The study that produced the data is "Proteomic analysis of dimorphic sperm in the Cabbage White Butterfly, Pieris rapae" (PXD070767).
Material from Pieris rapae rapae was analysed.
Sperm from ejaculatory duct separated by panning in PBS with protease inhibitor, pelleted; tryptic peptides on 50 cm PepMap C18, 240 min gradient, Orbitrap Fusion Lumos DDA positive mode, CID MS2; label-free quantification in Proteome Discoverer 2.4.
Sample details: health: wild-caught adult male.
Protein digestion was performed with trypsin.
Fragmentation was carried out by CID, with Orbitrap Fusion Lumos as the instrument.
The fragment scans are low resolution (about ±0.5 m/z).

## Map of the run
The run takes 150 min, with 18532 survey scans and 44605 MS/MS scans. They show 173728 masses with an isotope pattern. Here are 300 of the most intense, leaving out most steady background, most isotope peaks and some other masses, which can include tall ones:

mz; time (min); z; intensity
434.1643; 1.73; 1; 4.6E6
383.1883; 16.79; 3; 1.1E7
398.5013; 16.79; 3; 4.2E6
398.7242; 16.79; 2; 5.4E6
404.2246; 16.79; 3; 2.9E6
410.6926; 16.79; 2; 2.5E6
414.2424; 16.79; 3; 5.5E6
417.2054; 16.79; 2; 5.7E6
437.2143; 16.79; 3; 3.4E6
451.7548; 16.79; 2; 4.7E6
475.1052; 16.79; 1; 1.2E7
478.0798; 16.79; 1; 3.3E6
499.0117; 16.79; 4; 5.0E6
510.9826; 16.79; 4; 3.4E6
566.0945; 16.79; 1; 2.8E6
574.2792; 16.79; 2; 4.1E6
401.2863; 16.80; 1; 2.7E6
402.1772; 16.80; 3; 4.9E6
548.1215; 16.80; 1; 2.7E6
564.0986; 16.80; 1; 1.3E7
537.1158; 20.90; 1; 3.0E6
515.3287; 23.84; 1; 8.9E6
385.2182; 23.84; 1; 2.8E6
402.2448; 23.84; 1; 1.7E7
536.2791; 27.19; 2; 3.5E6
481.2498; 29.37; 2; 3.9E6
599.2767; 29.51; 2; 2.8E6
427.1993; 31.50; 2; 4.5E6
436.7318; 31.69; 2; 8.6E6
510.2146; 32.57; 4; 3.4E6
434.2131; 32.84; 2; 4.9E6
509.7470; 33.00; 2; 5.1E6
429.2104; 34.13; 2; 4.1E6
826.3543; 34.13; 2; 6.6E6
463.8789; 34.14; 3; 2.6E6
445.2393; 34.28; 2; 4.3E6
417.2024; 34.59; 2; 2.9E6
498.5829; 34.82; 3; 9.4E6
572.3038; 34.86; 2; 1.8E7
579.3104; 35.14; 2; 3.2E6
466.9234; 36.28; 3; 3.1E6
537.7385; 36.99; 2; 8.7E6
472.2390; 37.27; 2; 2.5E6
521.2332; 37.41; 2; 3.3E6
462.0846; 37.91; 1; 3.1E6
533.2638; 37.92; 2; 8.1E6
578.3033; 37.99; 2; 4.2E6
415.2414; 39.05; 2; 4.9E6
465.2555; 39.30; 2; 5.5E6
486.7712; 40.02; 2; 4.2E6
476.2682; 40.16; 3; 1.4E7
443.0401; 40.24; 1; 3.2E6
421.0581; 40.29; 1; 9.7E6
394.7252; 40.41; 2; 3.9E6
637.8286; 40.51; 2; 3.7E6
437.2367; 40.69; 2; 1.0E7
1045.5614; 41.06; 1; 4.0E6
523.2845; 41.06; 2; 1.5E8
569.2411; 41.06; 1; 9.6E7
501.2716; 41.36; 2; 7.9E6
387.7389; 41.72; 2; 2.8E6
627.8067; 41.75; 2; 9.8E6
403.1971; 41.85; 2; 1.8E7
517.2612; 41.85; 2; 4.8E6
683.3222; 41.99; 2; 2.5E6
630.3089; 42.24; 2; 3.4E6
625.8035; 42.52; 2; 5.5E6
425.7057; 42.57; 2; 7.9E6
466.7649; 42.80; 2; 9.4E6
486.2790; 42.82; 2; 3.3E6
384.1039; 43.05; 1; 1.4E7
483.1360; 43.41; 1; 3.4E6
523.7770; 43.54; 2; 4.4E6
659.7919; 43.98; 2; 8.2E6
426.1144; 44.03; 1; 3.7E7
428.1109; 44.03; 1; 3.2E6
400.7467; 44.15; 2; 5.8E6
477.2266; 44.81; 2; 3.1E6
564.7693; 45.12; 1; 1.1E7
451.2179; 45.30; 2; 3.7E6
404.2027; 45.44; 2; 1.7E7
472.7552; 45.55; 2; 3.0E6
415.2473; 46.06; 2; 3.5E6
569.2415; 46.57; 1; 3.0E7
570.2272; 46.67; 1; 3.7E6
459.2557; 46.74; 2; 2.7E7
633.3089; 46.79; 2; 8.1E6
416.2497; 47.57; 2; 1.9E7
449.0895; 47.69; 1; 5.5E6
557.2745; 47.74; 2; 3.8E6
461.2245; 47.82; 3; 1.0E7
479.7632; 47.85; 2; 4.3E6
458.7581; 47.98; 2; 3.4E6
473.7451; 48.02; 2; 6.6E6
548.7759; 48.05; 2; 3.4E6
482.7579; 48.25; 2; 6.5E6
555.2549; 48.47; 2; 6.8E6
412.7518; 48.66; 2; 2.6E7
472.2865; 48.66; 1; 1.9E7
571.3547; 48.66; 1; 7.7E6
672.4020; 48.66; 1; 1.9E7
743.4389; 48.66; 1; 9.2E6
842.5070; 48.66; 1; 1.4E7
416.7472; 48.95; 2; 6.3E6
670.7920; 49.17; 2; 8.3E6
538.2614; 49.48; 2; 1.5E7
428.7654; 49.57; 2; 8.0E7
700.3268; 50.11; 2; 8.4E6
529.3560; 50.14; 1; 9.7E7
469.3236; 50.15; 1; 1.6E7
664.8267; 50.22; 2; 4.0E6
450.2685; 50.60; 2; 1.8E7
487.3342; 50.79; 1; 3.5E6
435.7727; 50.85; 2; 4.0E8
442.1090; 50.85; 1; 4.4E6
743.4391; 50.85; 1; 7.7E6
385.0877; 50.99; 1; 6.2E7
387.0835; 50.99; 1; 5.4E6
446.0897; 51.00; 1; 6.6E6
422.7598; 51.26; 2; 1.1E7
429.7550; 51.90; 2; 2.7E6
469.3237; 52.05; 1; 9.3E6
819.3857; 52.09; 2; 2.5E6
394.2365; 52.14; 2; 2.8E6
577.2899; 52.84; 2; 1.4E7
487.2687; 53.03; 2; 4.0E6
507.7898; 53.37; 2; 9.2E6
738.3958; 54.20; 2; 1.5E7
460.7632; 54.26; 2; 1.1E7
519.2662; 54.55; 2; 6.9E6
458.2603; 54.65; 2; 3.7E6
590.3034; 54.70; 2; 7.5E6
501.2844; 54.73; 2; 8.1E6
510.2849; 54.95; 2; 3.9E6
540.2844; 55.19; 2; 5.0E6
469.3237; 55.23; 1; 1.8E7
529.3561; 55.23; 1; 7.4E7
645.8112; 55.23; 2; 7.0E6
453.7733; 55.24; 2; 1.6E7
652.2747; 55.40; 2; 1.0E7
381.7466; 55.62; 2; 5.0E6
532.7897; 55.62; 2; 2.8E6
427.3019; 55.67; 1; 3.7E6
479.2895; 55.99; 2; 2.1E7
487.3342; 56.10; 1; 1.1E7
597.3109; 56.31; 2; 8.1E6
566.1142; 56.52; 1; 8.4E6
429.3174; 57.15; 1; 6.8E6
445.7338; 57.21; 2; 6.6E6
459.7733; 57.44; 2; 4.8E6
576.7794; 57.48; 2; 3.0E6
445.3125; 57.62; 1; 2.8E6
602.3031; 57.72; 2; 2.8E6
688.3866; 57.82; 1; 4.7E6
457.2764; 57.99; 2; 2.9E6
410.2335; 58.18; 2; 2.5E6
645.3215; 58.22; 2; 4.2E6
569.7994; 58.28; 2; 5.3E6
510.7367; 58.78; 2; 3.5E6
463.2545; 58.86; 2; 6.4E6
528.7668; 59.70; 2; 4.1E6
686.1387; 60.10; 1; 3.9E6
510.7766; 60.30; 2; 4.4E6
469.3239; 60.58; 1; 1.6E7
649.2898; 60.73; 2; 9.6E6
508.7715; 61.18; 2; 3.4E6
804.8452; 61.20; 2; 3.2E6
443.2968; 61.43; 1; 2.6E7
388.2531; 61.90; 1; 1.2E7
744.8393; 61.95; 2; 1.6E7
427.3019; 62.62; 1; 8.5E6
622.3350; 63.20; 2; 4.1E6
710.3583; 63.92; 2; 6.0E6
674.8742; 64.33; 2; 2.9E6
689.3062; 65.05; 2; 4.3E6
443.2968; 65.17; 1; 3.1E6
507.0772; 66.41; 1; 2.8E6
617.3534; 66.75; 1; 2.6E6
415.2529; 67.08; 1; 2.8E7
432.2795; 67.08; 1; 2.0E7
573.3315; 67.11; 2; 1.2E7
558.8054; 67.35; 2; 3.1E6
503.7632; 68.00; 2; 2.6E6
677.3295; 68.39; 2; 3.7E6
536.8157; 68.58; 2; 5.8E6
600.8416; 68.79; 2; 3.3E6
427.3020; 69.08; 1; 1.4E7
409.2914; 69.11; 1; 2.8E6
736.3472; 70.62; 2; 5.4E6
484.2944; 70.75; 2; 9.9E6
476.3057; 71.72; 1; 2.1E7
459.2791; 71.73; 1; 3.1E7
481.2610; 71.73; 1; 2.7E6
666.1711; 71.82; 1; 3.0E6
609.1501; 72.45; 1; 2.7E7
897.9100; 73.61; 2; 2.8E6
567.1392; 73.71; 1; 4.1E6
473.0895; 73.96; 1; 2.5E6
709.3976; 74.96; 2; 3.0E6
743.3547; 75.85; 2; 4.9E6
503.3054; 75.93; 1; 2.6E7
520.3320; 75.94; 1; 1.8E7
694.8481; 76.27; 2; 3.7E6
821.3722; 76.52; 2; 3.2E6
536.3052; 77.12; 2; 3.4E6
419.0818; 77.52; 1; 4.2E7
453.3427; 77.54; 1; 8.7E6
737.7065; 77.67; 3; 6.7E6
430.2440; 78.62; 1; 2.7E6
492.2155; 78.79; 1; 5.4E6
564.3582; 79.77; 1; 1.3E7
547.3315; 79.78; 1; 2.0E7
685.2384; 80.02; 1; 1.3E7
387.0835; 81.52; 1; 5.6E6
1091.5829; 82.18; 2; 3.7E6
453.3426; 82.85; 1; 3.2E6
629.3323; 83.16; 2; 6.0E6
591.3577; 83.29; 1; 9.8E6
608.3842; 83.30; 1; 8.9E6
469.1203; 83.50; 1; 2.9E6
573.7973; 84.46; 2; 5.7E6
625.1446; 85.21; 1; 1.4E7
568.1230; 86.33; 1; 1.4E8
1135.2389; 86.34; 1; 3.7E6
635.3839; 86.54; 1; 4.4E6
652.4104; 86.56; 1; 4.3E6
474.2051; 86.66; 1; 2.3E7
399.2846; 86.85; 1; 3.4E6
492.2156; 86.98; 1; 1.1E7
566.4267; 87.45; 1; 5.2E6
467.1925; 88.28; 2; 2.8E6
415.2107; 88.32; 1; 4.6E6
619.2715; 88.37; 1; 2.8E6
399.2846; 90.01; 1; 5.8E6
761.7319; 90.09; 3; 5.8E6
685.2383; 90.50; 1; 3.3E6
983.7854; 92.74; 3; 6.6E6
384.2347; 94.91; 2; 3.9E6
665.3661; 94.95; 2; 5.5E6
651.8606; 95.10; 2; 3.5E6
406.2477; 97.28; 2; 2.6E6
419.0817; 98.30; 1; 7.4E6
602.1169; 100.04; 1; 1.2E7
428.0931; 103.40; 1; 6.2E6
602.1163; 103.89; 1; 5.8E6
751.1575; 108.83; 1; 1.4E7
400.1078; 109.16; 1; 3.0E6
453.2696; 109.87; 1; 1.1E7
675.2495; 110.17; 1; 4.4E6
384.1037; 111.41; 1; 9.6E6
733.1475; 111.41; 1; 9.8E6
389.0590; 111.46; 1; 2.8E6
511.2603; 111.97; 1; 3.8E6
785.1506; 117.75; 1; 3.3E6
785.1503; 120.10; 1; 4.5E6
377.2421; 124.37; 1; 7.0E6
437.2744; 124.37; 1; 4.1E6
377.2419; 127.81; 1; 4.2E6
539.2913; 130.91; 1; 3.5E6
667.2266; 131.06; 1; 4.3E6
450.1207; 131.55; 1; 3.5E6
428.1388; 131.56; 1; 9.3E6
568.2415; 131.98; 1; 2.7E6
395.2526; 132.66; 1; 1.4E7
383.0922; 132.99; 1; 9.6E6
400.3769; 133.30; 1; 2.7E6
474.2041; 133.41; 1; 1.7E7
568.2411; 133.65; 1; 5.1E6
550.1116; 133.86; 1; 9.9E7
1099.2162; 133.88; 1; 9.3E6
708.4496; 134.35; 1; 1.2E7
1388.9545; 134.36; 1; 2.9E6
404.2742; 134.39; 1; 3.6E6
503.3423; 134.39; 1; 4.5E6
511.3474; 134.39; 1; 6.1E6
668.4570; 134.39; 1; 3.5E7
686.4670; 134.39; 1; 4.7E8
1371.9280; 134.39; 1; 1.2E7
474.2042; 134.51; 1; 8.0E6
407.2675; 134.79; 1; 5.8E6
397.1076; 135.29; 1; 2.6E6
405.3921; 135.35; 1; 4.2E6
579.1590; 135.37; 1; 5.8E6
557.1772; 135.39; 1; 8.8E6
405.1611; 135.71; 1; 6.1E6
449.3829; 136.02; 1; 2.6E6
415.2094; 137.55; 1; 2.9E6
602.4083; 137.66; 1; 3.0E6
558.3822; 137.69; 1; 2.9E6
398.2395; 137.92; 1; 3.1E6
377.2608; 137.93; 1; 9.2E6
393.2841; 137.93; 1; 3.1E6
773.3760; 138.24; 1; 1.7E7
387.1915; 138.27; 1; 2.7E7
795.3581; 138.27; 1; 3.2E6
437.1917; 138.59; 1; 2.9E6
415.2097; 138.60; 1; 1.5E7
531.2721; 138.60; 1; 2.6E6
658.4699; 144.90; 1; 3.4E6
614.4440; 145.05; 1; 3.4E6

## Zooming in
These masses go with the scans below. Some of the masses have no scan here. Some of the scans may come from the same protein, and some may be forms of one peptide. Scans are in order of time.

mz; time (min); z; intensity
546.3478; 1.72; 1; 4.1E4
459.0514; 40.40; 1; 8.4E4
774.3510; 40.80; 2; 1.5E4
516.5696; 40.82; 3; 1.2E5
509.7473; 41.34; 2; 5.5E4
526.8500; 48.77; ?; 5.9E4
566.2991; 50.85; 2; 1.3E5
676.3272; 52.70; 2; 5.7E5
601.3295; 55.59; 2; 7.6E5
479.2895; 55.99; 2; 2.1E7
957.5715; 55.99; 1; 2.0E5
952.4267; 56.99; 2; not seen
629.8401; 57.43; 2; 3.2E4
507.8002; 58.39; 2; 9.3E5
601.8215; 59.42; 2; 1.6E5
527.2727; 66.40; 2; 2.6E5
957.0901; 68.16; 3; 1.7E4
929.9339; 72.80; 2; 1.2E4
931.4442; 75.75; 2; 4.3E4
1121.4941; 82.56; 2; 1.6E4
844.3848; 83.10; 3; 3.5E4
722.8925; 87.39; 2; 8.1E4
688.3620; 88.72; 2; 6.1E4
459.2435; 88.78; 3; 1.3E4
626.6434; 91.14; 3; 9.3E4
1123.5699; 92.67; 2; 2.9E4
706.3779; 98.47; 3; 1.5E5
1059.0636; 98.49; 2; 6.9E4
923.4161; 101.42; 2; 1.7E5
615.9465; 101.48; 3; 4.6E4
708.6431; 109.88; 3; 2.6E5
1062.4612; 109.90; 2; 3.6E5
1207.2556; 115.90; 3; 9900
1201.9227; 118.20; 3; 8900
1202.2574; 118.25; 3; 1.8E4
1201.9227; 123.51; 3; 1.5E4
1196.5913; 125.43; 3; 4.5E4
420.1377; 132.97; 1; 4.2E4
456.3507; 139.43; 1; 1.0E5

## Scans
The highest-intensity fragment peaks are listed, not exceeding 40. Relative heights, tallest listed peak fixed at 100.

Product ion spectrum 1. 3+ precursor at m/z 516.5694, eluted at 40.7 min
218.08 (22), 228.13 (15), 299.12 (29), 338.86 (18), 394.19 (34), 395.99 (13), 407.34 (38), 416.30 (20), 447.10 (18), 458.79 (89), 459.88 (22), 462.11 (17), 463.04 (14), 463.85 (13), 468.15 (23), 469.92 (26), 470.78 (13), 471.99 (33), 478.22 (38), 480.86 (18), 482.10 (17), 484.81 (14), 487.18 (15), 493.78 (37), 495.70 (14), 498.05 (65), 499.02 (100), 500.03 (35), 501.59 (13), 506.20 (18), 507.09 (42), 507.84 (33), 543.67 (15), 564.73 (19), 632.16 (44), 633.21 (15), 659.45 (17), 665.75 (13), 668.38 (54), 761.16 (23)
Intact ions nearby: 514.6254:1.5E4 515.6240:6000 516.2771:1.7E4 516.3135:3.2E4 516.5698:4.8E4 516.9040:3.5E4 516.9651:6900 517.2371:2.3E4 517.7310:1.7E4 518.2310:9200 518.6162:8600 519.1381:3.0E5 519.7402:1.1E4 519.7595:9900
Peak labels: 218.08 y2, 462.11 y4, 632.16 y6, 761.16 y7, 493.78 y9++, 668.38 y12++, 447.10 b4, 394.19 b7++, 458.79 b8++, 487.18 b9++, 543.67 b10++, 665.75 b12++, 478.22 y13+++ or b9-H2O++, 633.21 y6 isotope
Hits:
- DPPHDPQEGLDEAK (99%)

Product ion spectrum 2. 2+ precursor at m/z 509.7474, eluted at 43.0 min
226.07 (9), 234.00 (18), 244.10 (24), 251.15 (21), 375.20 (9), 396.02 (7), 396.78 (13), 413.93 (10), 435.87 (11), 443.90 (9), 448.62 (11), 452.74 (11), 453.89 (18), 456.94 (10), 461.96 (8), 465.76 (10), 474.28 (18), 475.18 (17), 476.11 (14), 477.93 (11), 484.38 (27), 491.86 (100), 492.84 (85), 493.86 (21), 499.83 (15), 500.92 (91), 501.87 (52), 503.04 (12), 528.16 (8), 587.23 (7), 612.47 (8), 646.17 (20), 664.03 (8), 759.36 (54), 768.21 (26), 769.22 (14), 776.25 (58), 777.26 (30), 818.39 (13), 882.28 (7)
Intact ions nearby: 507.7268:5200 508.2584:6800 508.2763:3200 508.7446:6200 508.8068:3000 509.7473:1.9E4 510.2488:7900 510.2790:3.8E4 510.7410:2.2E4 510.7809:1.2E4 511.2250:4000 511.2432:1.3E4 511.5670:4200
Peak labels: 768.21 y6, 251.15 b2, 500.92 precursor-H2O++, 769.22 y6 isotope
Hits:
- HLANTFC(+57.02)R (80%)

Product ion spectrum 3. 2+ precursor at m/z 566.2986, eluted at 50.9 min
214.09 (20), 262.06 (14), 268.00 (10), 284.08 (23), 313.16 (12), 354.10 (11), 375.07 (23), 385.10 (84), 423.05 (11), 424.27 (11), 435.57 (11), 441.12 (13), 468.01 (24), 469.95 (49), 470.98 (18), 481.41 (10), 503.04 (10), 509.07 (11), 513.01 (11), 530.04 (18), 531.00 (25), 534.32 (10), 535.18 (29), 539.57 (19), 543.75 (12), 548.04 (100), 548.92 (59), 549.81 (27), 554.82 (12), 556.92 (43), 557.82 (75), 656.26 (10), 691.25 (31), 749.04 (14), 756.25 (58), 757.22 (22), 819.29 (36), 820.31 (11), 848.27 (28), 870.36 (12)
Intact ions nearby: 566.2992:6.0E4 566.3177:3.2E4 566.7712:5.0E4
Peak labels: -
Hits: no reliable match

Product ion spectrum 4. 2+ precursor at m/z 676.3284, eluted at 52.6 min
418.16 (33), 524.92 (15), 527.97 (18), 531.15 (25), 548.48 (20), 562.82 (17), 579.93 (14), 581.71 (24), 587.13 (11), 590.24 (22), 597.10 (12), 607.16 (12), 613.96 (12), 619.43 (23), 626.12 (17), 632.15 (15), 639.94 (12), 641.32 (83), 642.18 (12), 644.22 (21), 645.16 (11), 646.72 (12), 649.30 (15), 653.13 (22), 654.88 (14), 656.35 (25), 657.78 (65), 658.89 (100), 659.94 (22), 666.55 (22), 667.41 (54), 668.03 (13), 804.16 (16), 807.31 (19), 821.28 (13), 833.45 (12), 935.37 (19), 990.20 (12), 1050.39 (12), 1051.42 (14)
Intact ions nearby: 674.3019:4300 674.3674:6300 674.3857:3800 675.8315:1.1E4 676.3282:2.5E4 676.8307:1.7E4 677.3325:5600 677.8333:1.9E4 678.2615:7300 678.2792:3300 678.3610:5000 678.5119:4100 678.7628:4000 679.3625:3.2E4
Peak labels: 418.16 y3, 531.15 y4, 644.22 y5, 807.31 y6, 935.37 y7, 1050.39 y8, 590.24 y9++, 821.28 b7, 804.16 b7-NH3, 667.41 precursor-H2O++, 645.16 y5 isotope
Hits:
- TAEDQYLINER (99%)

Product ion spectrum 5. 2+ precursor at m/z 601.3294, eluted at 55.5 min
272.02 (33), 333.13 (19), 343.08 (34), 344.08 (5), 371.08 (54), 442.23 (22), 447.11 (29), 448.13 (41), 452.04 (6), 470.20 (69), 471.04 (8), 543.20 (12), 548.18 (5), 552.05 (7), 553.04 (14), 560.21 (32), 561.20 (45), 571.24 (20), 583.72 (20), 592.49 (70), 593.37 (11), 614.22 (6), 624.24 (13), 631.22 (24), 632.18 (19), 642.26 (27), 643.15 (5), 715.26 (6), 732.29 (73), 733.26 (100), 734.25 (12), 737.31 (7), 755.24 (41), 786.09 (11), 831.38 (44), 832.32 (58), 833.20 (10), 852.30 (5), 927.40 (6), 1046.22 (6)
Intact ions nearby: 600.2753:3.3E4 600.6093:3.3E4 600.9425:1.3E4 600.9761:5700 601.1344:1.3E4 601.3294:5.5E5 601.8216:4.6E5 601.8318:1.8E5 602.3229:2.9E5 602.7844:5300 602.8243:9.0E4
Peak labels: 333.13 y3, 447.11 y4, 560.21 y5, 631.22 y6, 732.29 y7, 831.38 y8, 272.02 b3, 371.08 b4, 470.20 b5, 571.24 b6, 642.26 b7, 755.24 b8, 715.26 y7-NH3, 452.04 b5-H2O, 624.24 b7-H2O, 737.31 b8-H2O, 852.30 b9-NH3, 343.08 a4, 442.23 a5, 543.20 y5-NH3 or a6, 592.49 precursor-H2O++, 471.04 b5 isotope, 643.15 b7 isotope
Hits:
- VGDVVTALNGTR (99%)

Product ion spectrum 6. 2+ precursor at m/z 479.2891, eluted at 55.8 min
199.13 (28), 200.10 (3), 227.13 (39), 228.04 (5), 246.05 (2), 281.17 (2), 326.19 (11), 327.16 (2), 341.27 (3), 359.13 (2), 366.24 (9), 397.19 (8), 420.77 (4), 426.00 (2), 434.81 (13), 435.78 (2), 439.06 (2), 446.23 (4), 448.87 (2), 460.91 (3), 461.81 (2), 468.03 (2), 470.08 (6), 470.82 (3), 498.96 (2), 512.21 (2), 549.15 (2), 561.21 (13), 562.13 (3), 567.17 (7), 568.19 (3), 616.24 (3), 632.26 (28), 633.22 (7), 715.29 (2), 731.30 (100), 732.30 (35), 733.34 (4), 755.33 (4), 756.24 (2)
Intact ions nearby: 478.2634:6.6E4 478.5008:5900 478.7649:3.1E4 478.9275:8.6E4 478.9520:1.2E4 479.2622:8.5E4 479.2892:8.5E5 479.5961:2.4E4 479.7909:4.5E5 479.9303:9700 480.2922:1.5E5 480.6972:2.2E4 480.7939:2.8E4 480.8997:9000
Peak labels: 246.05 y2, 359.13 y3, 446.23 y4, 561.21 y5, 281.17 y5++, 632.26 y6, 731.30 y7, 366.24 y7++, 227.13 b2, 326.19 b3, 397.19 b4, 512.21 b5, 199.13 a2, 562.13 y5 isotope, 633.22 y6 isotope, 732.30 y7 isotope
Hits:
- LIVADSIAR (99%)

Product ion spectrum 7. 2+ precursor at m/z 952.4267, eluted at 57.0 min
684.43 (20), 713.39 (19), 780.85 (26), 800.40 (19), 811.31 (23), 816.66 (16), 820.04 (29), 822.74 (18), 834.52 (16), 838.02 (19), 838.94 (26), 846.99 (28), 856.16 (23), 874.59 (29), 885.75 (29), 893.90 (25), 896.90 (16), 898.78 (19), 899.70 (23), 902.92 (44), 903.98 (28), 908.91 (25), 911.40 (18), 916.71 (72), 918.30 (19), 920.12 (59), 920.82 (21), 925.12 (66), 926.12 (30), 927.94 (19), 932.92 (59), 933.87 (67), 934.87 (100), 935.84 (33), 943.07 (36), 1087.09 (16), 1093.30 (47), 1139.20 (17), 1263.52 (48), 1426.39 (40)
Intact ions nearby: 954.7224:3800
Peak labels: 1093.30 y10, 1263.52 y12, 1426.39 y13, 811.31 b7, 943.07 precursor-H2O++
Hits:
- YSNIYGIGDC(+57.02)TNTPNSK (60%)

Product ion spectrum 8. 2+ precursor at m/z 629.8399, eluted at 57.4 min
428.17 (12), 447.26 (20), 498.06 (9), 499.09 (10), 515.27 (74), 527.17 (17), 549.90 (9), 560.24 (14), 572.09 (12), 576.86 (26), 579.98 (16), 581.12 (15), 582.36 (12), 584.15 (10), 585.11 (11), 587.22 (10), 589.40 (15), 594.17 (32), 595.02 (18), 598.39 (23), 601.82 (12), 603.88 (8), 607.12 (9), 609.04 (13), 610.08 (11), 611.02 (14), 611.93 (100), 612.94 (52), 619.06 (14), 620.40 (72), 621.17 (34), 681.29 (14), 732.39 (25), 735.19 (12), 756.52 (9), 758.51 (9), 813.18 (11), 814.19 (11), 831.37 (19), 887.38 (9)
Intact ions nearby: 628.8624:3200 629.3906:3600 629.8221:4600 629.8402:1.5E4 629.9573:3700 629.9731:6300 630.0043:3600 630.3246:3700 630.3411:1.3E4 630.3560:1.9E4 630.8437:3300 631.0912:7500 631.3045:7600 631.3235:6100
Peak labels: 447.26 y4, 560.24 y5, 732.39 y7, 831.37 y8, 428.17 b4, 527.17 b5, 681.29 b7-H2O, 620.40 precursor-H2O++
Hits:
- (+57.02)-VGDVVTALNGTR (35%)

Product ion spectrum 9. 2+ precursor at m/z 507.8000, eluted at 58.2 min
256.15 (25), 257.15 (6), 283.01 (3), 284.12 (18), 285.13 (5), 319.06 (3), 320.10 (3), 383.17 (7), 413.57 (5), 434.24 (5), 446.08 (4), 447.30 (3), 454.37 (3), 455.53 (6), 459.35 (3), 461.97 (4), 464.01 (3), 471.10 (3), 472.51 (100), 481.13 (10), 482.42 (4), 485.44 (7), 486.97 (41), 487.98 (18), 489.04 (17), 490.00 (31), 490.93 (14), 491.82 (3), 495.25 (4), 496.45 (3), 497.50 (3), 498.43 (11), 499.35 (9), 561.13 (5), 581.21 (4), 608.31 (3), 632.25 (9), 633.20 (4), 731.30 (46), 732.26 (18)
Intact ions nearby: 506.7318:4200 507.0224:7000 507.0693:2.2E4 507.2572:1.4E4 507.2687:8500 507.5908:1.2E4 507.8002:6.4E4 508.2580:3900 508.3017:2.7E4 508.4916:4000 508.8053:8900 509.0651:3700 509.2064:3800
Compared with scan 6, this peptide measures about 57.02 Da heavier. The peaks in common include scan 6's y5, y6 and y7. Shifted by that mass: that scan's b2 to 284.12, b3 to 383.17, b4 to 454.37.
Peak labels: 561.13 y5, 632.25 y6, 731.30 y7, 284.12 b2, 383.17 b3, 454.37 b4, 256.15 a2, 633.20 y6 isotope, 732.26 y7 isotope
Hits:
- (+57.02)-LIVADSIAR (55%)

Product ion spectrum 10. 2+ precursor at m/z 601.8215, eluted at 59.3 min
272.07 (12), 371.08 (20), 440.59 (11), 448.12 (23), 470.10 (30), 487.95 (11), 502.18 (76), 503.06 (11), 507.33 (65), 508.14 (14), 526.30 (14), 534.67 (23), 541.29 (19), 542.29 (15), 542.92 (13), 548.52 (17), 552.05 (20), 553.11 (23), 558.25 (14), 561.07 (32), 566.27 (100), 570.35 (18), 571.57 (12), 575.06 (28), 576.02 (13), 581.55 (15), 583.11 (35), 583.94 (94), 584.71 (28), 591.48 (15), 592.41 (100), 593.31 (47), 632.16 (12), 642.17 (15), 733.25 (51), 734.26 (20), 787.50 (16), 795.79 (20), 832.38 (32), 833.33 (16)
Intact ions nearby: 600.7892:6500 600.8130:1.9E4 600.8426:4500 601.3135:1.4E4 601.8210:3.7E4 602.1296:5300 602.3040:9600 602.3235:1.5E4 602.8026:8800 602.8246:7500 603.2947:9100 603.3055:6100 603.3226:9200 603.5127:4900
Against scan 5, the neutral mass is about 0.98 Da heavier. Recurring here: scan 5's b3, b4, b5 and b7.
Peak labels: 448.12 y4, 561.07 y5, 632.16 y6, 733.25 y7, 832.38 y8, 272.07 b3, 371.08 b4, 470.10 b5, 642.17 b7, 553.11 b6-H2O, 592.41 precursor-H2O++, 734.26 y7 isotope, 833.33 y8 isotope
Hits:
- VGDVVTALN(+0.98)GTR (95%)

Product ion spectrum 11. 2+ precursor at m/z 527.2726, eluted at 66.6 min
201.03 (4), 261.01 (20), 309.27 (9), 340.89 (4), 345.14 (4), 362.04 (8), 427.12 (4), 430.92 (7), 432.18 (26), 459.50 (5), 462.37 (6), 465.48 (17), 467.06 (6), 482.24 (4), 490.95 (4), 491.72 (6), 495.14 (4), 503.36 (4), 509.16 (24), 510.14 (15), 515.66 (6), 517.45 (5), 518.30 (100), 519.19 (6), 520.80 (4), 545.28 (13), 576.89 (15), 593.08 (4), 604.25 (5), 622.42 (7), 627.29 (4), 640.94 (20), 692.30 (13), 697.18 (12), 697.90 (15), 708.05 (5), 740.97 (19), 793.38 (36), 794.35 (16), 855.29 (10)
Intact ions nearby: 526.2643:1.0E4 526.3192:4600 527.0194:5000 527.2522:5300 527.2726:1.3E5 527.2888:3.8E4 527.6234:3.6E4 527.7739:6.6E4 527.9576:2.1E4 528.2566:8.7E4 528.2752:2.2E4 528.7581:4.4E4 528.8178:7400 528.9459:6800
Peak labels: 345.14 y3, 432.18 y4, 545.28 y5, 692.30 y6, 793.38 y7, 261.01 b2, 362.04 b3, 509.16 b4, 604.25 b5-H2O, 518.30 precursor-H2O++, 794.35 y7 isotope
Hits:
- METFLSVAR (99%)

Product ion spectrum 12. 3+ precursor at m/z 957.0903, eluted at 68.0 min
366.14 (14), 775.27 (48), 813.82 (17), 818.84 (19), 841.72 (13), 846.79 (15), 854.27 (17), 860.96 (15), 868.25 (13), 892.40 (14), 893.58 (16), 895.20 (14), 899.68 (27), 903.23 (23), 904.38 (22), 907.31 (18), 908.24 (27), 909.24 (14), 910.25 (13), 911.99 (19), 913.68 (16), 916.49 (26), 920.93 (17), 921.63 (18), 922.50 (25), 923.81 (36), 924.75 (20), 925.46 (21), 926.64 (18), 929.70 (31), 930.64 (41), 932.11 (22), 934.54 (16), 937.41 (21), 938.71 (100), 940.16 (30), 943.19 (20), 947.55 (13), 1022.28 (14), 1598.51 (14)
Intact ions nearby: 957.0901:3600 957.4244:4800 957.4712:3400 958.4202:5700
Peak labels: 775.27 y6, 923.81 y15++, 908.24 b8, 818.84 b14++, 932.11 b16++, 909.24 b8 isotope
Hits:
- LGEYNTETNPDC(+57.02)QLQVC(+57.02)APPYQDR as its M+1 isotope (60%)

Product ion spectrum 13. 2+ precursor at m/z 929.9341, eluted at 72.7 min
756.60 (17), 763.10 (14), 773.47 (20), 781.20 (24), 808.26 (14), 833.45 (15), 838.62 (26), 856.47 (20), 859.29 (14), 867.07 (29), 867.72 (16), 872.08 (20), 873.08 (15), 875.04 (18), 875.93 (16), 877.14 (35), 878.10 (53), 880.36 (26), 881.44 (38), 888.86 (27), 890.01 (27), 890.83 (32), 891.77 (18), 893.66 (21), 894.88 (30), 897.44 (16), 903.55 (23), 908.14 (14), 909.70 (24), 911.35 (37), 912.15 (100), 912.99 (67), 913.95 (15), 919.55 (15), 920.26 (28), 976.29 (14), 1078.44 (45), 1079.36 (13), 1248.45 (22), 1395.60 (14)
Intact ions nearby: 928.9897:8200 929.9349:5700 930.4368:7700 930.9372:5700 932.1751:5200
Peak labels: 1078.44 y10, 1248.45 y12, 1395.60 y13, 781.20 b7, 1079.36 y10 isotope
Hits:
- YSNVFGIGDC(+57.02)INTPSSK (90%)

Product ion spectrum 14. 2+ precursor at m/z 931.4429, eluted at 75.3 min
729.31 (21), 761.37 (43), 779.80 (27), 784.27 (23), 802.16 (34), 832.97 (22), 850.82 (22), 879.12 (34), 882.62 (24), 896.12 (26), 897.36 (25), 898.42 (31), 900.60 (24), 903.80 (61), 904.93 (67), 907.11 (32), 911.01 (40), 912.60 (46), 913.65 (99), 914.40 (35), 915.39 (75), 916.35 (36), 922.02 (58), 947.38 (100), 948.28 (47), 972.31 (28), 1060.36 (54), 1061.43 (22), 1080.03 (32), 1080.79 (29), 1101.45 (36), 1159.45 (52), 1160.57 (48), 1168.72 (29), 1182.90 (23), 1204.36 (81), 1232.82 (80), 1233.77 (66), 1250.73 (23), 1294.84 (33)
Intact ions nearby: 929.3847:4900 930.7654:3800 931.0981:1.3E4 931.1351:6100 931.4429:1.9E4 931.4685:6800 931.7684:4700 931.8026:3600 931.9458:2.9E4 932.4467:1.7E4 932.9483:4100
Peak labels: 761.37 y6, 947.38 y8, 1060.36 y9, 1159.45 y10, 802.16 b8, 915.39 b9, 972.31 b10, 1101.45 b11, 784.27 b8-H2O, 916.35 b9 isotope, 948.28 y8 isotope, 1061.43 y9 isotope, 1160.57 y10 isotope
Hits:
- GEWSSGVVLGESQNWAR (90%)

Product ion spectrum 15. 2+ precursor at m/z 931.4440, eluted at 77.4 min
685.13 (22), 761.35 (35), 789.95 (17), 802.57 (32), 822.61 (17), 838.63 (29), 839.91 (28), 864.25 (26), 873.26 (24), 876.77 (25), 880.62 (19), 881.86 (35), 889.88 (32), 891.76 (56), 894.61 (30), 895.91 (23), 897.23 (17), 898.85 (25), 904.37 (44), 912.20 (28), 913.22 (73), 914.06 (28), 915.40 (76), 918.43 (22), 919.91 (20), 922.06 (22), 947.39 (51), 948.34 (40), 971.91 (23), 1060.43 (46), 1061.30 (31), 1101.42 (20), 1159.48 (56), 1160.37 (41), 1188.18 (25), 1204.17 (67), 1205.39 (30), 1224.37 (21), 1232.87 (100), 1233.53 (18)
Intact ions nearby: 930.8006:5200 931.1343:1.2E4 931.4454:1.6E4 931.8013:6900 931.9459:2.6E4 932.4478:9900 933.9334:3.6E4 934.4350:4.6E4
Same precursor as scan 14, but 2 min later. The peaks in common include scan 14's b9, b11, y6, y8, y9 and y10.
Peak labels: 761.35 y6, 947.39 y8, 1060.43 y9, 1159.48 y10, 838.63 y15++, 915.40 b9, 1101.42 b11, 873.26 y7-NH3, 1061.30 y9 isotope, 1160.37 y10 isotope
Hits:
- GEWSSGVVLGESQNWAR (90%)

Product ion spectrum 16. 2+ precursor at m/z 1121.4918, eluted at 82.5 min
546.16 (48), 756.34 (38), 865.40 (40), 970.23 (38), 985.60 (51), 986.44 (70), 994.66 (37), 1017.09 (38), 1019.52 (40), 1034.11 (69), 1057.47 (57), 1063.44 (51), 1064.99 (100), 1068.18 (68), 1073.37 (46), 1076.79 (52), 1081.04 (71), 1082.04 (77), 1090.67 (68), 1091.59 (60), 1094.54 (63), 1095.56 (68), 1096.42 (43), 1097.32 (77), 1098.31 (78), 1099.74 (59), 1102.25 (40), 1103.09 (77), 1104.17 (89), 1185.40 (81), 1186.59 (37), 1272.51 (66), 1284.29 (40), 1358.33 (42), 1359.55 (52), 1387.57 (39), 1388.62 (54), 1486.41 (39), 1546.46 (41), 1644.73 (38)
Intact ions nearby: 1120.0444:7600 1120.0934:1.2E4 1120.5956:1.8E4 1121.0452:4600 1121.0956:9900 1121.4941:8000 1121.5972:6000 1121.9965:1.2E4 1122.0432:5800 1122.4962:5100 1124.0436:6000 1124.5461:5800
Peak labels: 546.16 y5, 756.34 y7, 1185.40 y11, 1272.51 y12, 1387.57 y13, 970.23 b8, 1057.47 b9, 1486.41 b13, 1186.59 y11 isotope
Hits:
- AM(+15.99)TDC(+57.02)FLDSGPC(+57.02)DPIAQSIK (90%)

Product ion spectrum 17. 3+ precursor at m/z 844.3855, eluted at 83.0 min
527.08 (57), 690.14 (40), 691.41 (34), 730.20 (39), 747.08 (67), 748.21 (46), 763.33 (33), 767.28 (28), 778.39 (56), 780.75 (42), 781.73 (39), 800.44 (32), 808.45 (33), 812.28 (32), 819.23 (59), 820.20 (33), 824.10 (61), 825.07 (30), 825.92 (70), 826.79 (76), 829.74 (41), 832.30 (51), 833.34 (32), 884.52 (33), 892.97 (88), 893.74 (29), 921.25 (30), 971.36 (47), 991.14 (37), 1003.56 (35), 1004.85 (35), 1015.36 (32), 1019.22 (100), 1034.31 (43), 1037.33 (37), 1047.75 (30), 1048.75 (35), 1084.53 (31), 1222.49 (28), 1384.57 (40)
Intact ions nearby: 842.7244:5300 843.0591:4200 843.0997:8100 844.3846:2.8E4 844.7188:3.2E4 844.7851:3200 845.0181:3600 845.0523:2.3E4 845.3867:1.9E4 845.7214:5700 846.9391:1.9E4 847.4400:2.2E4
Peak labels: 527.08 y4, 690.14 y5, 819.23 y6, 1034.31 y8, 892.97 y14++, 991.14 y16++, 1019.22 y17++, 1047.75 y18++, 1384.57 b13, 921.25 b17++, 1084.53 b19++, 1222.49 y21-NH3++, 820.20 y6 isotope
Hits:
- ATYTGGPVPTEFYISQEYYC(+57.02)GK (90%)

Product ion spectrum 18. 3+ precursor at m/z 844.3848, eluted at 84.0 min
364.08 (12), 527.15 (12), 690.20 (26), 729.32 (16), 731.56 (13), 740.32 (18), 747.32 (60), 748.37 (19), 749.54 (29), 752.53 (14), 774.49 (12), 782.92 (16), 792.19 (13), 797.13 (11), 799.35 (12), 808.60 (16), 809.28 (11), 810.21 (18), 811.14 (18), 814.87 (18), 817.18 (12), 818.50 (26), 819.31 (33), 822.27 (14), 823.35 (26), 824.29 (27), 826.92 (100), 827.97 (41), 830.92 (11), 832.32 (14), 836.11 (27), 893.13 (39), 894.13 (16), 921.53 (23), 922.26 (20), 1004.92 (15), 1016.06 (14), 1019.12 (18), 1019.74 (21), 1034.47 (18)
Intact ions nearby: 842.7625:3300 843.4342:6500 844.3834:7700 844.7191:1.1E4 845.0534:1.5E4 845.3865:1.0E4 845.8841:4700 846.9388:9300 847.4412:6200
The same precursor as scan 17. The peaks in common include that scan's b17++, y4, y5, y6, y8 and y14++.
Peak labels: 364.08 y3, 527.15 y4, 690.20 y5, 819.31 y6, 1034.47 y8, 893.13 y14++, 1019.74 y17++, 747.32 b8, 749.54 b14++, 921.53 b17++, 729.32 y11++ or b8-H2O, 748.37 b8 isotope
Hits:
- ATYTGGPVPTEFYISQEYYC(+57.02)GK (90%)

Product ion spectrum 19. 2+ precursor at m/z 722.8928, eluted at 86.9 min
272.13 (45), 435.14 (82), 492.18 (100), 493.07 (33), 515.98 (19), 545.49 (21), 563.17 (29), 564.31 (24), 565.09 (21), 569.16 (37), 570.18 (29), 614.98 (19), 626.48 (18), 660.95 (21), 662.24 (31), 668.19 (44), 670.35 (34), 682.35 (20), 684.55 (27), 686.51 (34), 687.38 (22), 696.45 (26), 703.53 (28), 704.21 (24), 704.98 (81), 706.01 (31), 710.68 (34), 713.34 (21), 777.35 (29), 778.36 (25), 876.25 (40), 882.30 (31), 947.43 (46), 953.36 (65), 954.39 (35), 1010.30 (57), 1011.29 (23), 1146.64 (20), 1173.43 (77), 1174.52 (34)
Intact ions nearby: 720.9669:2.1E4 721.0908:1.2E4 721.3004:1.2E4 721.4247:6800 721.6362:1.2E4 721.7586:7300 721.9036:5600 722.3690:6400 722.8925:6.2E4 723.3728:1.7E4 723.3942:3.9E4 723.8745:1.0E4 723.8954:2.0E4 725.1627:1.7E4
Peak labels: 272.13 y2, 435.14 y3, 492.18 y4, 563.17 y5, 662.24 y6, 777.35 y7, 876.25 y8, 947.43 y9, 569.16 b6, 668.19 b7, 882.30 b9, 953.36 b10, 1010.30 b11, 1173.43 b12, 493.07 y4 isotope, 954.39 b10 isotope, 1011.29 b11 isotope, 1174.52 b12 isotope
Hits:
- GVIDIAVDVAGYPR (99%)

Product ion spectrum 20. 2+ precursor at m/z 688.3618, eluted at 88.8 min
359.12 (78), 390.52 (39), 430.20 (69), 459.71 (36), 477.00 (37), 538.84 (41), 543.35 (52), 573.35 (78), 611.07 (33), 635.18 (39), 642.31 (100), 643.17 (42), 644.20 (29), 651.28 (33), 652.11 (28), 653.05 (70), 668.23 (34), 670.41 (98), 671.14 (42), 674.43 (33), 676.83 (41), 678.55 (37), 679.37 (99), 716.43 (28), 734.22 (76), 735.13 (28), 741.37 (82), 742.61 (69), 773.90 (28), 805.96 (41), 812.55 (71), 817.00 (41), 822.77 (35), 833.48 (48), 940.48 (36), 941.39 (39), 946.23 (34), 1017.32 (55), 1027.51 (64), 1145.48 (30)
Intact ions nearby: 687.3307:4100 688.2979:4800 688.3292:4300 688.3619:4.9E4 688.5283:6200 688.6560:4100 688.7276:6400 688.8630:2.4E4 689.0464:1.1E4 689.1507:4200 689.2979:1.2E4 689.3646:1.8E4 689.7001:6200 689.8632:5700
Peak labels: 359.12 y3, 430.20 y4, 543.35 y5, 642.31 y6, 741.37 y7, 812.55 y8, 940.48 y10, 1027.51 y11, 635.18 b7, 734.22 b8, 833.48 b9, 946.23 b10, 1017.32 b11, 716.43 b8-H2O, 679.37 precursor-H2O++, 643.17 y6 isotope, 735.13 b8 isotope
Hits:
- GC(+57.02)MSGAAVVLAALR (99%)

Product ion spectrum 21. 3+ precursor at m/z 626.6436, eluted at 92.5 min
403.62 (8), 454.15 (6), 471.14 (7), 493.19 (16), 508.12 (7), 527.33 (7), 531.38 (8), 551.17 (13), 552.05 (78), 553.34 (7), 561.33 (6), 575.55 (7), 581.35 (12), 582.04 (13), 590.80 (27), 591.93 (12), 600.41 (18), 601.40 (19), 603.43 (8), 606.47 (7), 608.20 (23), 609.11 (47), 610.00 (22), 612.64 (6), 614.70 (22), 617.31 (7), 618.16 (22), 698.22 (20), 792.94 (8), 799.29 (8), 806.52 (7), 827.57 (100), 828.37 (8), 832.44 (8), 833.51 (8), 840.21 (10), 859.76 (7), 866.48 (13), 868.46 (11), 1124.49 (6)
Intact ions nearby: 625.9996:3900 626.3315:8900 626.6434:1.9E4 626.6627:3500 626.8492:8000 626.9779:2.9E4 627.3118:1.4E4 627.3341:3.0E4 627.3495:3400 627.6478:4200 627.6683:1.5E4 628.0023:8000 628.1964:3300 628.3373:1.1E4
Peak labels: 551.17 y4, 698.22 y5, 799.29 y6, 493.19 y7++, 868.46 y15++, 806.52 b9, 403.62 b9++, 590.80 b12++, 792.94 b15++, 866.48 b16++, 531.38 b11-H2O++
Hits:
- AAAEAAHLASWTFQEFK (99%)

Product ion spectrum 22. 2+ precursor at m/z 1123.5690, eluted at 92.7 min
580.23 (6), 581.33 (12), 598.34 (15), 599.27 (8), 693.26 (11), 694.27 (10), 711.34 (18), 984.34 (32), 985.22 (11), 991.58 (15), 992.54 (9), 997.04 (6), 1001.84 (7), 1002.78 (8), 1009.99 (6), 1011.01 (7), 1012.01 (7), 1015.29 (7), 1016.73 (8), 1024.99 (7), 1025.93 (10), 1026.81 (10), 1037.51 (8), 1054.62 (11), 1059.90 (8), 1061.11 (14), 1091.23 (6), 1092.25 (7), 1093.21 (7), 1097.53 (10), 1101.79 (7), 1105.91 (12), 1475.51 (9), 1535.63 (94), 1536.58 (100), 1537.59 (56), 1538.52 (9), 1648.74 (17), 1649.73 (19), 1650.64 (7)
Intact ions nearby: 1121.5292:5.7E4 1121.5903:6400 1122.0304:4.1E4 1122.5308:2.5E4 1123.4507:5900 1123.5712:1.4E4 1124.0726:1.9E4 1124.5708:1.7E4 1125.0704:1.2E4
Peak labels: 1535.63 y13, 1648.74 y14, 1009.99 y18++, 598.34 b6, 711.34 b7, 580.23 b6-H2O, 581.33 b6-NH3, 693.26 b7-H2O, 1536.58 b14-H2O, 599.27 b6 isotope, 1537.59 b14-H2O isotope, 1649.73 y14 isotope
Hits:
- INVSAIIPLC(+57.02)ENMVSGQC(+57.02)LK (60%)

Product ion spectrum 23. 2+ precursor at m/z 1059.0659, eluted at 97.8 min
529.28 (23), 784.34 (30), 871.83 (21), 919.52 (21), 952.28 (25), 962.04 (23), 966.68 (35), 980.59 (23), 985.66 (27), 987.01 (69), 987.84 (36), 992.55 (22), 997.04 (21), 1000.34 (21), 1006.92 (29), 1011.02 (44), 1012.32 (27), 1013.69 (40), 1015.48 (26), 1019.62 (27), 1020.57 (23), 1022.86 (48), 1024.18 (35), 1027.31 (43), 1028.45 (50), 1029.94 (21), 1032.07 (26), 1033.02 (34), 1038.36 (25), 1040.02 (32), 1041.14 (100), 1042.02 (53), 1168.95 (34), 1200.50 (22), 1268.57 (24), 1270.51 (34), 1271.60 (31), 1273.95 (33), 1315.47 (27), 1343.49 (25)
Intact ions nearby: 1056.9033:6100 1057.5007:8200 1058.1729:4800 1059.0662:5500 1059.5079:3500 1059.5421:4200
Peak labels: 529.28 y5, 784.34 y8, 1027.31 y11, 1270.51 y14, 1315.47 b14-H2O, 1015.48 b10-H2O or y21++, 1271.60 y14 isotope
Hits:
- SFVVTDVVADGGSVALASLGPR (60%)

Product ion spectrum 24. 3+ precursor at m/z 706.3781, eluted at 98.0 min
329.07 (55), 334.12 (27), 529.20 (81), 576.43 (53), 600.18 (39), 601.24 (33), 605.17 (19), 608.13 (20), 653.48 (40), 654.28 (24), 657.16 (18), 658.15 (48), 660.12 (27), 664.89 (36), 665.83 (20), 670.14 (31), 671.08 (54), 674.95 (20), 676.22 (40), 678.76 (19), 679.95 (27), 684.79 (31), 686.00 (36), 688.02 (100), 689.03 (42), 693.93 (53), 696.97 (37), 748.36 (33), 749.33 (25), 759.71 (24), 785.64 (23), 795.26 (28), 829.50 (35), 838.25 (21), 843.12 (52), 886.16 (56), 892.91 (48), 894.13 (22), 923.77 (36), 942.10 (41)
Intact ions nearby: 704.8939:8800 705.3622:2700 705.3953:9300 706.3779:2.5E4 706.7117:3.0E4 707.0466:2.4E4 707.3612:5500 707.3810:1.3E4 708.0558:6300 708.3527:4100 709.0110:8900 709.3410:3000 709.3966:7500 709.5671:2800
Peak labels: 329.07 y3, 529.20 y5, 843.12 y18++, 892.91 y19++, 942.10 y20++, 334.12 b3, 748.36 b7, 759.71 b16++, 795.26 b17++, 838.25 b18++, 923.77 b20++, 693.93 b15-H2O++, 600.18 y6 or y13++, 829.50 b18-H2O++ or b8-H2O
Hits:
- SFVVTDVVADGGSVALASLGPR (90%)

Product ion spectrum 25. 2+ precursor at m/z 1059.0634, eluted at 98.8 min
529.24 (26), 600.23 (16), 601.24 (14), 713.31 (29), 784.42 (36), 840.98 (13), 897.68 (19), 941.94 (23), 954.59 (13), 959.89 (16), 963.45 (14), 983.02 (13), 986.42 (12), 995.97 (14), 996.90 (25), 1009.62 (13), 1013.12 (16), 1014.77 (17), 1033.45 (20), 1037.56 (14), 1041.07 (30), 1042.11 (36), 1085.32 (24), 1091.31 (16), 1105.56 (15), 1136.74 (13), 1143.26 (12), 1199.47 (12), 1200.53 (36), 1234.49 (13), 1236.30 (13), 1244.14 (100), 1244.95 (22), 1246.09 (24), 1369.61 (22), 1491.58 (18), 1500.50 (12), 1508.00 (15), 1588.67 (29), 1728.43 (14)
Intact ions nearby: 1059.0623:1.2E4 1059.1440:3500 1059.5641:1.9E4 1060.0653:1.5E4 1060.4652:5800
Peak labels: 529.24 y5, 600.23 y6, 713.31 y7, 784.42 y8, 1199.47 y13, 1369.61 y15, 941.94 y20++, 1033.45 b10, 1234.49 b13, 1588.67 b17
Hits:
- SFVVTDVVADGGSVALASLGPR (90%)

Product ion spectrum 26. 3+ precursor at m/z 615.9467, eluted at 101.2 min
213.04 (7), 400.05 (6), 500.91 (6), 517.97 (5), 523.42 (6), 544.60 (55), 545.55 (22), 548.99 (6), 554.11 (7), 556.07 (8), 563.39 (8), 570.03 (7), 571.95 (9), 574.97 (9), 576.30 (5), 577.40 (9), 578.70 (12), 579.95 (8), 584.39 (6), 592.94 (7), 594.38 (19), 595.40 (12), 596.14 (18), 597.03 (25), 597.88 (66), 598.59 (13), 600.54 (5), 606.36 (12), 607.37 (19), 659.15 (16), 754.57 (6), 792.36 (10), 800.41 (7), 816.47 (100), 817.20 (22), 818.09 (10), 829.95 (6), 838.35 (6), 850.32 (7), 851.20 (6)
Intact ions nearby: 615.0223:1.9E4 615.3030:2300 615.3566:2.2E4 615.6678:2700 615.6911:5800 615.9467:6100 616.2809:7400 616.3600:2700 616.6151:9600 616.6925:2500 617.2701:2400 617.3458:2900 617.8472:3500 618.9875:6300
Peak labels: 577.40 y5, 838.35 y7, 594.38 y10++, 659.15 b6
Hits:
- FDPQGNFMANFMEAVK (90%)

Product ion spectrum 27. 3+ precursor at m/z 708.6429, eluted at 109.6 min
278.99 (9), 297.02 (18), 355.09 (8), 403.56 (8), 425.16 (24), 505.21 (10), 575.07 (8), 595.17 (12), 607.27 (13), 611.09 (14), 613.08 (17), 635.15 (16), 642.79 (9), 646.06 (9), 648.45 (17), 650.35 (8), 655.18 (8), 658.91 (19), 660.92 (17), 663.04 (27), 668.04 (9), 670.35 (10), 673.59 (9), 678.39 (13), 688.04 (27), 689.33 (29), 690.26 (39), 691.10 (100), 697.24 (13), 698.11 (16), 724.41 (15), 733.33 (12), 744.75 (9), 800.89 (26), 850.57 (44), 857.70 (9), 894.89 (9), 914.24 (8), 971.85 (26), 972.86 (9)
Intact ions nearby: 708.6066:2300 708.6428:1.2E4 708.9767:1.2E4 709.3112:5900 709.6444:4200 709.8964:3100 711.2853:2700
Peak labels: 297.02 y2, 425.16 y3, 595.17 y5, 733.33 y12++, 635.15 b11++, 800.89 b14++, 850.57 b15++, 914.24 b16++, 971.85 b17++, 278.99 y2-H2O, 724.41 y6 or y12-H2O++
Hits:
- FDPQGNFMANFMEAVKDY (90%)

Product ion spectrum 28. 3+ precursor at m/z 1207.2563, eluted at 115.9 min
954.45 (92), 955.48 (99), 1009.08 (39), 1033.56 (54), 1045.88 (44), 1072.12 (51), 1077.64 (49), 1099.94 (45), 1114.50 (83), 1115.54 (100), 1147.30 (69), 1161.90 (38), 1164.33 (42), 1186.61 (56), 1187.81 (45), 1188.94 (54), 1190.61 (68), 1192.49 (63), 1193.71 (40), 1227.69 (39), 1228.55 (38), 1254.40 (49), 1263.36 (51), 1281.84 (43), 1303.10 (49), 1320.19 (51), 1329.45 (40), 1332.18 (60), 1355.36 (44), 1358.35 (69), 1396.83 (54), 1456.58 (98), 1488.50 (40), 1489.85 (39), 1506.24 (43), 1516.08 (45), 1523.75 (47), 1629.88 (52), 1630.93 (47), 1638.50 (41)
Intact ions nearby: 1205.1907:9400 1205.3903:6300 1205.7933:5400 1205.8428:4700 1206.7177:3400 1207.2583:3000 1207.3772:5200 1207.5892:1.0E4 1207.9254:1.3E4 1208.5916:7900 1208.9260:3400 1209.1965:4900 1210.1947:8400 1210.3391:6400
Peak labels: 954.45 y9, 1114.50 y10, 1227.69 y11, 1320.19 y25++, 1033.56 b19++
Hits:
- YLC(+57.02)DM(+15.99)PANVM(+15.99)TPAGLAQEALDVLC(+57.02)PLGVQVSVR (60%)

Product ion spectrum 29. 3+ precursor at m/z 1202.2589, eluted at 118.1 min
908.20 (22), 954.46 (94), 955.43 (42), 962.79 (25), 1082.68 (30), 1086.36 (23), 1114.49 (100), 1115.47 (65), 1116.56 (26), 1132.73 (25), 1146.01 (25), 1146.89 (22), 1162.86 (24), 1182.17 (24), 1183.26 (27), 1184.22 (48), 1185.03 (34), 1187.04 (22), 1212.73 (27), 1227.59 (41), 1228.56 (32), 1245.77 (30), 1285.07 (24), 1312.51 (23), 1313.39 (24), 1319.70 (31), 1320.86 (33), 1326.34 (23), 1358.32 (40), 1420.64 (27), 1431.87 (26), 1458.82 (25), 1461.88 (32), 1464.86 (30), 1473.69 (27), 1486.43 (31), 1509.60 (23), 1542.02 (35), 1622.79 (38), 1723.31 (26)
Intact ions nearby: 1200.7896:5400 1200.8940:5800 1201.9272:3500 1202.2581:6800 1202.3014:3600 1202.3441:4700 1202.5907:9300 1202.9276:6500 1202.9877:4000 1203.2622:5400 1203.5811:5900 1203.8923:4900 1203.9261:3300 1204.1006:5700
Peak labels: 954.46 y9, 1114.49 y10, 1227.59 y11, 1312.51 b11, 1245.77 b23++, 1509.60 a14, 955.43 y9 isotope, 1115.47 y10 isotope, 1228.56 y11 isotope
Hits:
- YLC(+57.02)DMPANVM(+15.99)TPAGLAQEALDVLC(+57.02)PLGVQVSVR as its M+1 isotope (20%)
- YLC(+57.02)DMPANVM(+15.99)TPAGLAQ(+0.98)EALDVLC(+57.02)PLGVQVSVR (15%)
- YLC(+57.02)DMPAN(+0.98)VM(+15.99)TPAGLAQEALDVLC(+57.02)PLGVQVSVR (15%)
- YLC(+57.02)DM(+15.99)PAN(+0.98)VMTPAGLAQEALDVLC(+57.02)PLGVQVSVR (5%)

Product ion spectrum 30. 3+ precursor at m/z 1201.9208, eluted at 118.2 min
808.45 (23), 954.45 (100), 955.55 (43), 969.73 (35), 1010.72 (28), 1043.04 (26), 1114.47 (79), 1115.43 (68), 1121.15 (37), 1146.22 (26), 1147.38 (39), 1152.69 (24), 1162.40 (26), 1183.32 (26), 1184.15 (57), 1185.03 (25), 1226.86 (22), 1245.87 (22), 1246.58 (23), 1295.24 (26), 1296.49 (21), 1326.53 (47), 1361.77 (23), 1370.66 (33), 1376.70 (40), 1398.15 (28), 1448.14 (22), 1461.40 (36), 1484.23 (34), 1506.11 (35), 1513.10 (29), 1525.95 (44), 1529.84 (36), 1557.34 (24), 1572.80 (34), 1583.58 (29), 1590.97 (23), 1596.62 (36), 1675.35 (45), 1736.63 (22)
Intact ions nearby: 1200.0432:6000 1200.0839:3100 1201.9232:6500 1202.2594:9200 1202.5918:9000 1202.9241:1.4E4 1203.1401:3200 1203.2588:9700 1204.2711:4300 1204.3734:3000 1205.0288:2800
Peak labels: 954.45 y9, 1114.47 y10, 1326.53 y12, 1461.40 y28++, 1245.87 b23++, 1572.80 b29++, 1183.32 a10, 955.55 y9 isotope, 1115.43 y10 isotope
Hits:
- YLC(+57.02)DMPANVM(+15.99)TPAGLAQEALDVLC(+57.02)PLGVQVSVR (50%)
- YLC(+57.02)DM(+15.99)PANVMTPAGLAQEALDVLC(+57.02)PLGVQVSVR (10%)
Positional isomers that this scan does not fully resolve.

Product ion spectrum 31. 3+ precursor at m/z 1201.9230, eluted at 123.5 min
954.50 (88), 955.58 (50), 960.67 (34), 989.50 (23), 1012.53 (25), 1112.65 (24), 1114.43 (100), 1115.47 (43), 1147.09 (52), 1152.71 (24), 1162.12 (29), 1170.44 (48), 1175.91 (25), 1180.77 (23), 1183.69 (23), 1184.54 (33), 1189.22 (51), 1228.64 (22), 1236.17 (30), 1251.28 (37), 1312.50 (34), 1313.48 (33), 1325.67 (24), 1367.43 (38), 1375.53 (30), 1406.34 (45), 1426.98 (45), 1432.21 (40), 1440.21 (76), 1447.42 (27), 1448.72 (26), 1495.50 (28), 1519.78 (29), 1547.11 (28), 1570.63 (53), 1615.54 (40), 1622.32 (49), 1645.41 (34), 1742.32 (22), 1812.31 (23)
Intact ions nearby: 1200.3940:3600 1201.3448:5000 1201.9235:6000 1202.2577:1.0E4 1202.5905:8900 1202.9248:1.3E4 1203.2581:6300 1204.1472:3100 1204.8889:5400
Peak labels: 954.50 y9, 1114.43 y10, 1147.09 y22++, 1312.50 b11, 1189.22 b22++, 1325.67 b24++, 1622.32 b30++, 955.58 y9 isotope, 1115.47 y10 isotope, 1313.48 b11 isotope
Hits:
- YLC(+57.02)DMPANVM(+15.99)TPAGLAQEALDVLC(+57.02)PLGVQVSVR (35%)
- YLC(+57.02)DM(+15.99)PANVMTPAGLAQEALDVLC(+57.02)PLGVQVSVR (25%)
Positional isomers that this scan does not fully resolve.

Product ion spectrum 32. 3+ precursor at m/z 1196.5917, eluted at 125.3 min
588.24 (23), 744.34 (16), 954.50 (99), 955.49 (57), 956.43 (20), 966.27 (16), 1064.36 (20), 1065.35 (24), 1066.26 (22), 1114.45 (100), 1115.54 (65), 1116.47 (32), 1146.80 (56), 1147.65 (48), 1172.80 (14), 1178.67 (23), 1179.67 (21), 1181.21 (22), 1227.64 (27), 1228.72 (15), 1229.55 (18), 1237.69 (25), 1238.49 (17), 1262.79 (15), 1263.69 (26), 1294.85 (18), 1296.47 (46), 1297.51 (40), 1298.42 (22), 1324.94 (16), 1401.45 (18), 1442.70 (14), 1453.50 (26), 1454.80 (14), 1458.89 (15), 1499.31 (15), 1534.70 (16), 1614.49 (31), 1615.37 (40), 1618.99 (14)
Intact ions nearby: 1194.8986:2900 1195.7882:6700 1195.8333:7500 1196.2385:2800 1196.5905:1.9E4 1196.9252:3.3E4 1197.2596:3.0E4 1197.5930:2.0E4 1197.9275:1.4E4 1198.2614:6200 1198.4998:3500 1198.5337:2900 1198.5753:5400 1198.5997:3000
Peak labels: 588.24 y5, 744.34 y7, 954.50 y9, 1114.45 y10, 1227.64 y11, 1146.80 y22++, 1262.79 y24++, 1453.50 y28++, 1064.36 b9, 1296.47 b11, 1181.21 b22++, 1237.69 b23++, 1614.49 b30++, 955.49 y9 isotope, 1115.54 y10 isotope, 1228.72 y11 isotope, 1297.51 b11 isotope
Hits:
- YLC(+57.02)DMPANVMTPAGLAQEALDVLC(+57.02)PLGVQVSVR (90%)

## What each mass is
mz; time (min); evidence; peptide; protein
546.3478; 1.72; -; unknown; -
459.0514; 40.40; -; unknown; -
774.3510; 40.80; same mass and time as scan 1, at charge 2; DPPHDPQEGLDEAK; Cytosol aminopeptidase (A0A220K8P1)
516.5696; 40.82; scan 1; DPPHDPQEGLDEAK; Cytosol aminopeptidase (A0A220K8P1)
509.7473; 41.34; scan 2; HLANTFC(+57.02)R (uncertain); Chemosensory protein 19 (A0A5B8GTG9), if the peptide is right
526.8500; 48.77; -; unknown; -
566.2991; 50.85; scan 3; unknown; -
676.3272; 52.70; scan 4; TAEDQYLINER; Uncharacterized protein (A0A9P0T1H3)
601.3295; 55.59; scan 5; VGDVVTALNGTR; Cytosol aminopeptidase (A0A220K8P1)
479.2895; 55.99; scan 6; LIVADSIAR; Chemosensory protein 19 (A0A5B8GTG9)
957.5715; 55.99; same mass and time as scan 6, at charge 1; LIVADSIAR; Chemosensory protein 19 (A0A5B8GTG9)
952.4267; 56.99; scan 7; YSNIYGIGDC(+57.02)TNTPNSK (uncertain); Sulfide:quinone oxidoreductase, mitochondrial (A0A9P0SDK7), if the peptide is right
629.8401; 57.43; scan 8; (+57.02)-VGDVVTALNGTR (only a guess); Cytosol aminopeptidase (A0A220K8P1), if the peptide is right
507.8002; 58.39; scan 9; (+57.02)-LIVADSIAR (uncertain); Chemosensory protein 19 (A0A5B8GTG9), if the peptide is right
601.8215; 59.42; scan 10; VGDVVTALN(+0.98)GTR; Cytosol aminopeptidase (A0A220K8P1)
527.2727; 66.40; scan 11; METFLSVAR; Cytosol aminopeptidase (A0A220K8P1)
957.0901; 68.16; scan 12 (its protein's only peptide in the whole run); LGEYNTETNPDC(+57.02)QLQVC(+57.02)APPYQDR as its M+1 isotope (uncertain); Peptidase S1 domain-containing protein (A0A9P0TXV1), if the peptide is right (rests on one peptide)
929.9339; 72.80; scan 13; YSNVFGIGDC(+57.02)INTPSSK; a variant or close relative of Sulfide:quinone oxidoreductase, mitochondrial (A0A9P0SDK7)
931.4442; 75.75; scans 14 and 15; GEWSSGVVLGESQNWAR; Cytosol aminopeptidase (A0A220K8P1)
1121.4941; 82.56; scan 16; AM(+15.99)TDC(+57.02)FLDSGPC(+57.02)DPIAQSIK; Chemosensory protein 19 (A0A5B8GTG9)
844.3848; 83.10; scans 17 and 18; ATYTGGPVPTEFYISQEYYC(+57.02)GK; Uncharacterized protein (A0A9P0T1H3)
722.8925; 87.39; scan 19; GVIDIAVDVAGYPR; Cytosol aminopeptidase (A0A220K8P1)
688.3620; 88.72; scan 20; GC(+57.02)MSGAAVVLAALR; Cytosol aminopeptidase (A0A220K8P1)
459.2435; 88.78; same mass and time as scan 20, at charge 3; GC(+57.02)MSGAAVVLAALR; Cytosol aminopeptidase (A0A220K8P1)
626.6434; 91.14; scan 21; AAAEAAHLASWTFQEFK; Cytosol aminopeptidase (A0A220K8P1)
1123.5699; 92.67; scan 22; INVSAIIPLC(+57.02)ENMVSGQC(+57.02)LK (uncertain); Cytosol aminopeptidase (A0A220K8P1), if the peptide is right
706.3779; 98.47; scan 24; SFVVTDVVADGGSVALASLGPR; Cytosol aminopeptidase (A0A220K8P1)
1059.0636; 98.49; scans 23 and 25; SFVVTDVVADGGSVALASLGPR; Cytosol aminopeptidase (A0A220K8P1)
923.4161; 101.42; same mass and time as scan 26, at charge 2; FDPQGNFMANFMEAVK; Chemosensory protein 19 (A0A5B8GTG9)
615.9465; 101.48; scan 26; FDPQGNFMANFMEAVK; Chemosensory protein 19 (A0A5B8GTG9)
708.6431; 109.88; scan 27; FDPQGNFMANFMEAVKDY; Chemosensory protein 19 (A0A5B8GTG9)
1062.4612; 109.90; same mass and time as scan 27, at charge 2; FDPQGNFMANFMEAVKDY; Chemosensory protein 19 (A0A5B8GTG9)
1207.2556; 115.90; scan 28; YLC(+57.02)DM(+15.99)PANVM(+15.99)TPAGLAQEALDVLC(+57.02)PLGVQVSVR (uncertain); Cytosol aminopeptidase (A0A220K8P1), if the peptide is right
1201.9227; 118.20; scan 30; YLC(+57.02)DMPANVM(+15.99)TPAGLAQEALDVLC(+57.02)PLGVQVSVR (only a guess); Cytosol aminopeptidase (A0A220K8P1), if the peptide is right
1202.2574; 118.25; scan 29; YLC(+57.02)DMPANVM(+15.99)TPAGLAQEALDVLC(+57.02)PLGVQVSVR as its M+1 isotope (only a guess); Cytosol aminopeptidase (A0A220K8P1), if the peptide is right
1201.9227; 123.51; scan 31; YLC(+57.02)DMPANVM(+15.99)TPAGLAQEALDVLC(+57.02)PLGVQVSVR (only a guess); Cytosol aminopeptidase (A0A220K8P1), if the peptide is right
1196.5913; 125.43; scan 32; YLC(+57.02)DMPANVMTPAGLAQEALDVLC(+57.02)PLGVQVSVR; Cytosol aminopeptidase (A0A220K8P1)
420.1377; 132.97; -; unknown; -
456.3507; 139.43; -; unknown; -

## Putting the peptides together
- Scans 1, 5, 10, 11, 14, 15, 19, 20, 21, 24, 25 and 32: 9 peptides of Cytosol aminopeptidase (A0A220K8P1, Pieris rapae). These scans cover residues 13-48, 66-96, 115-164, 174-182, 233-246 and 275-286 of its 455 residues. Scans 8, 22, 23, 28, 29, 30 and 31 may belong here too.
- Scans 4, 17 and 18: 2 peptides of Uncharacterized protein (PIBRA_LOCUS1431, A0A9P0T1H3, Pieris brassicae). These scans cover residues 74-84 and 133-154 of its 447 residues.
- Scans 6, 16, 26 and 27: 4 peptides of Chemosensory protein 19 (A0A5B8GTG9, Pieris rapae). These scans cover residues 42-70 and 105-122 of its 122 residues. Scans 2 and 9 may belong here too.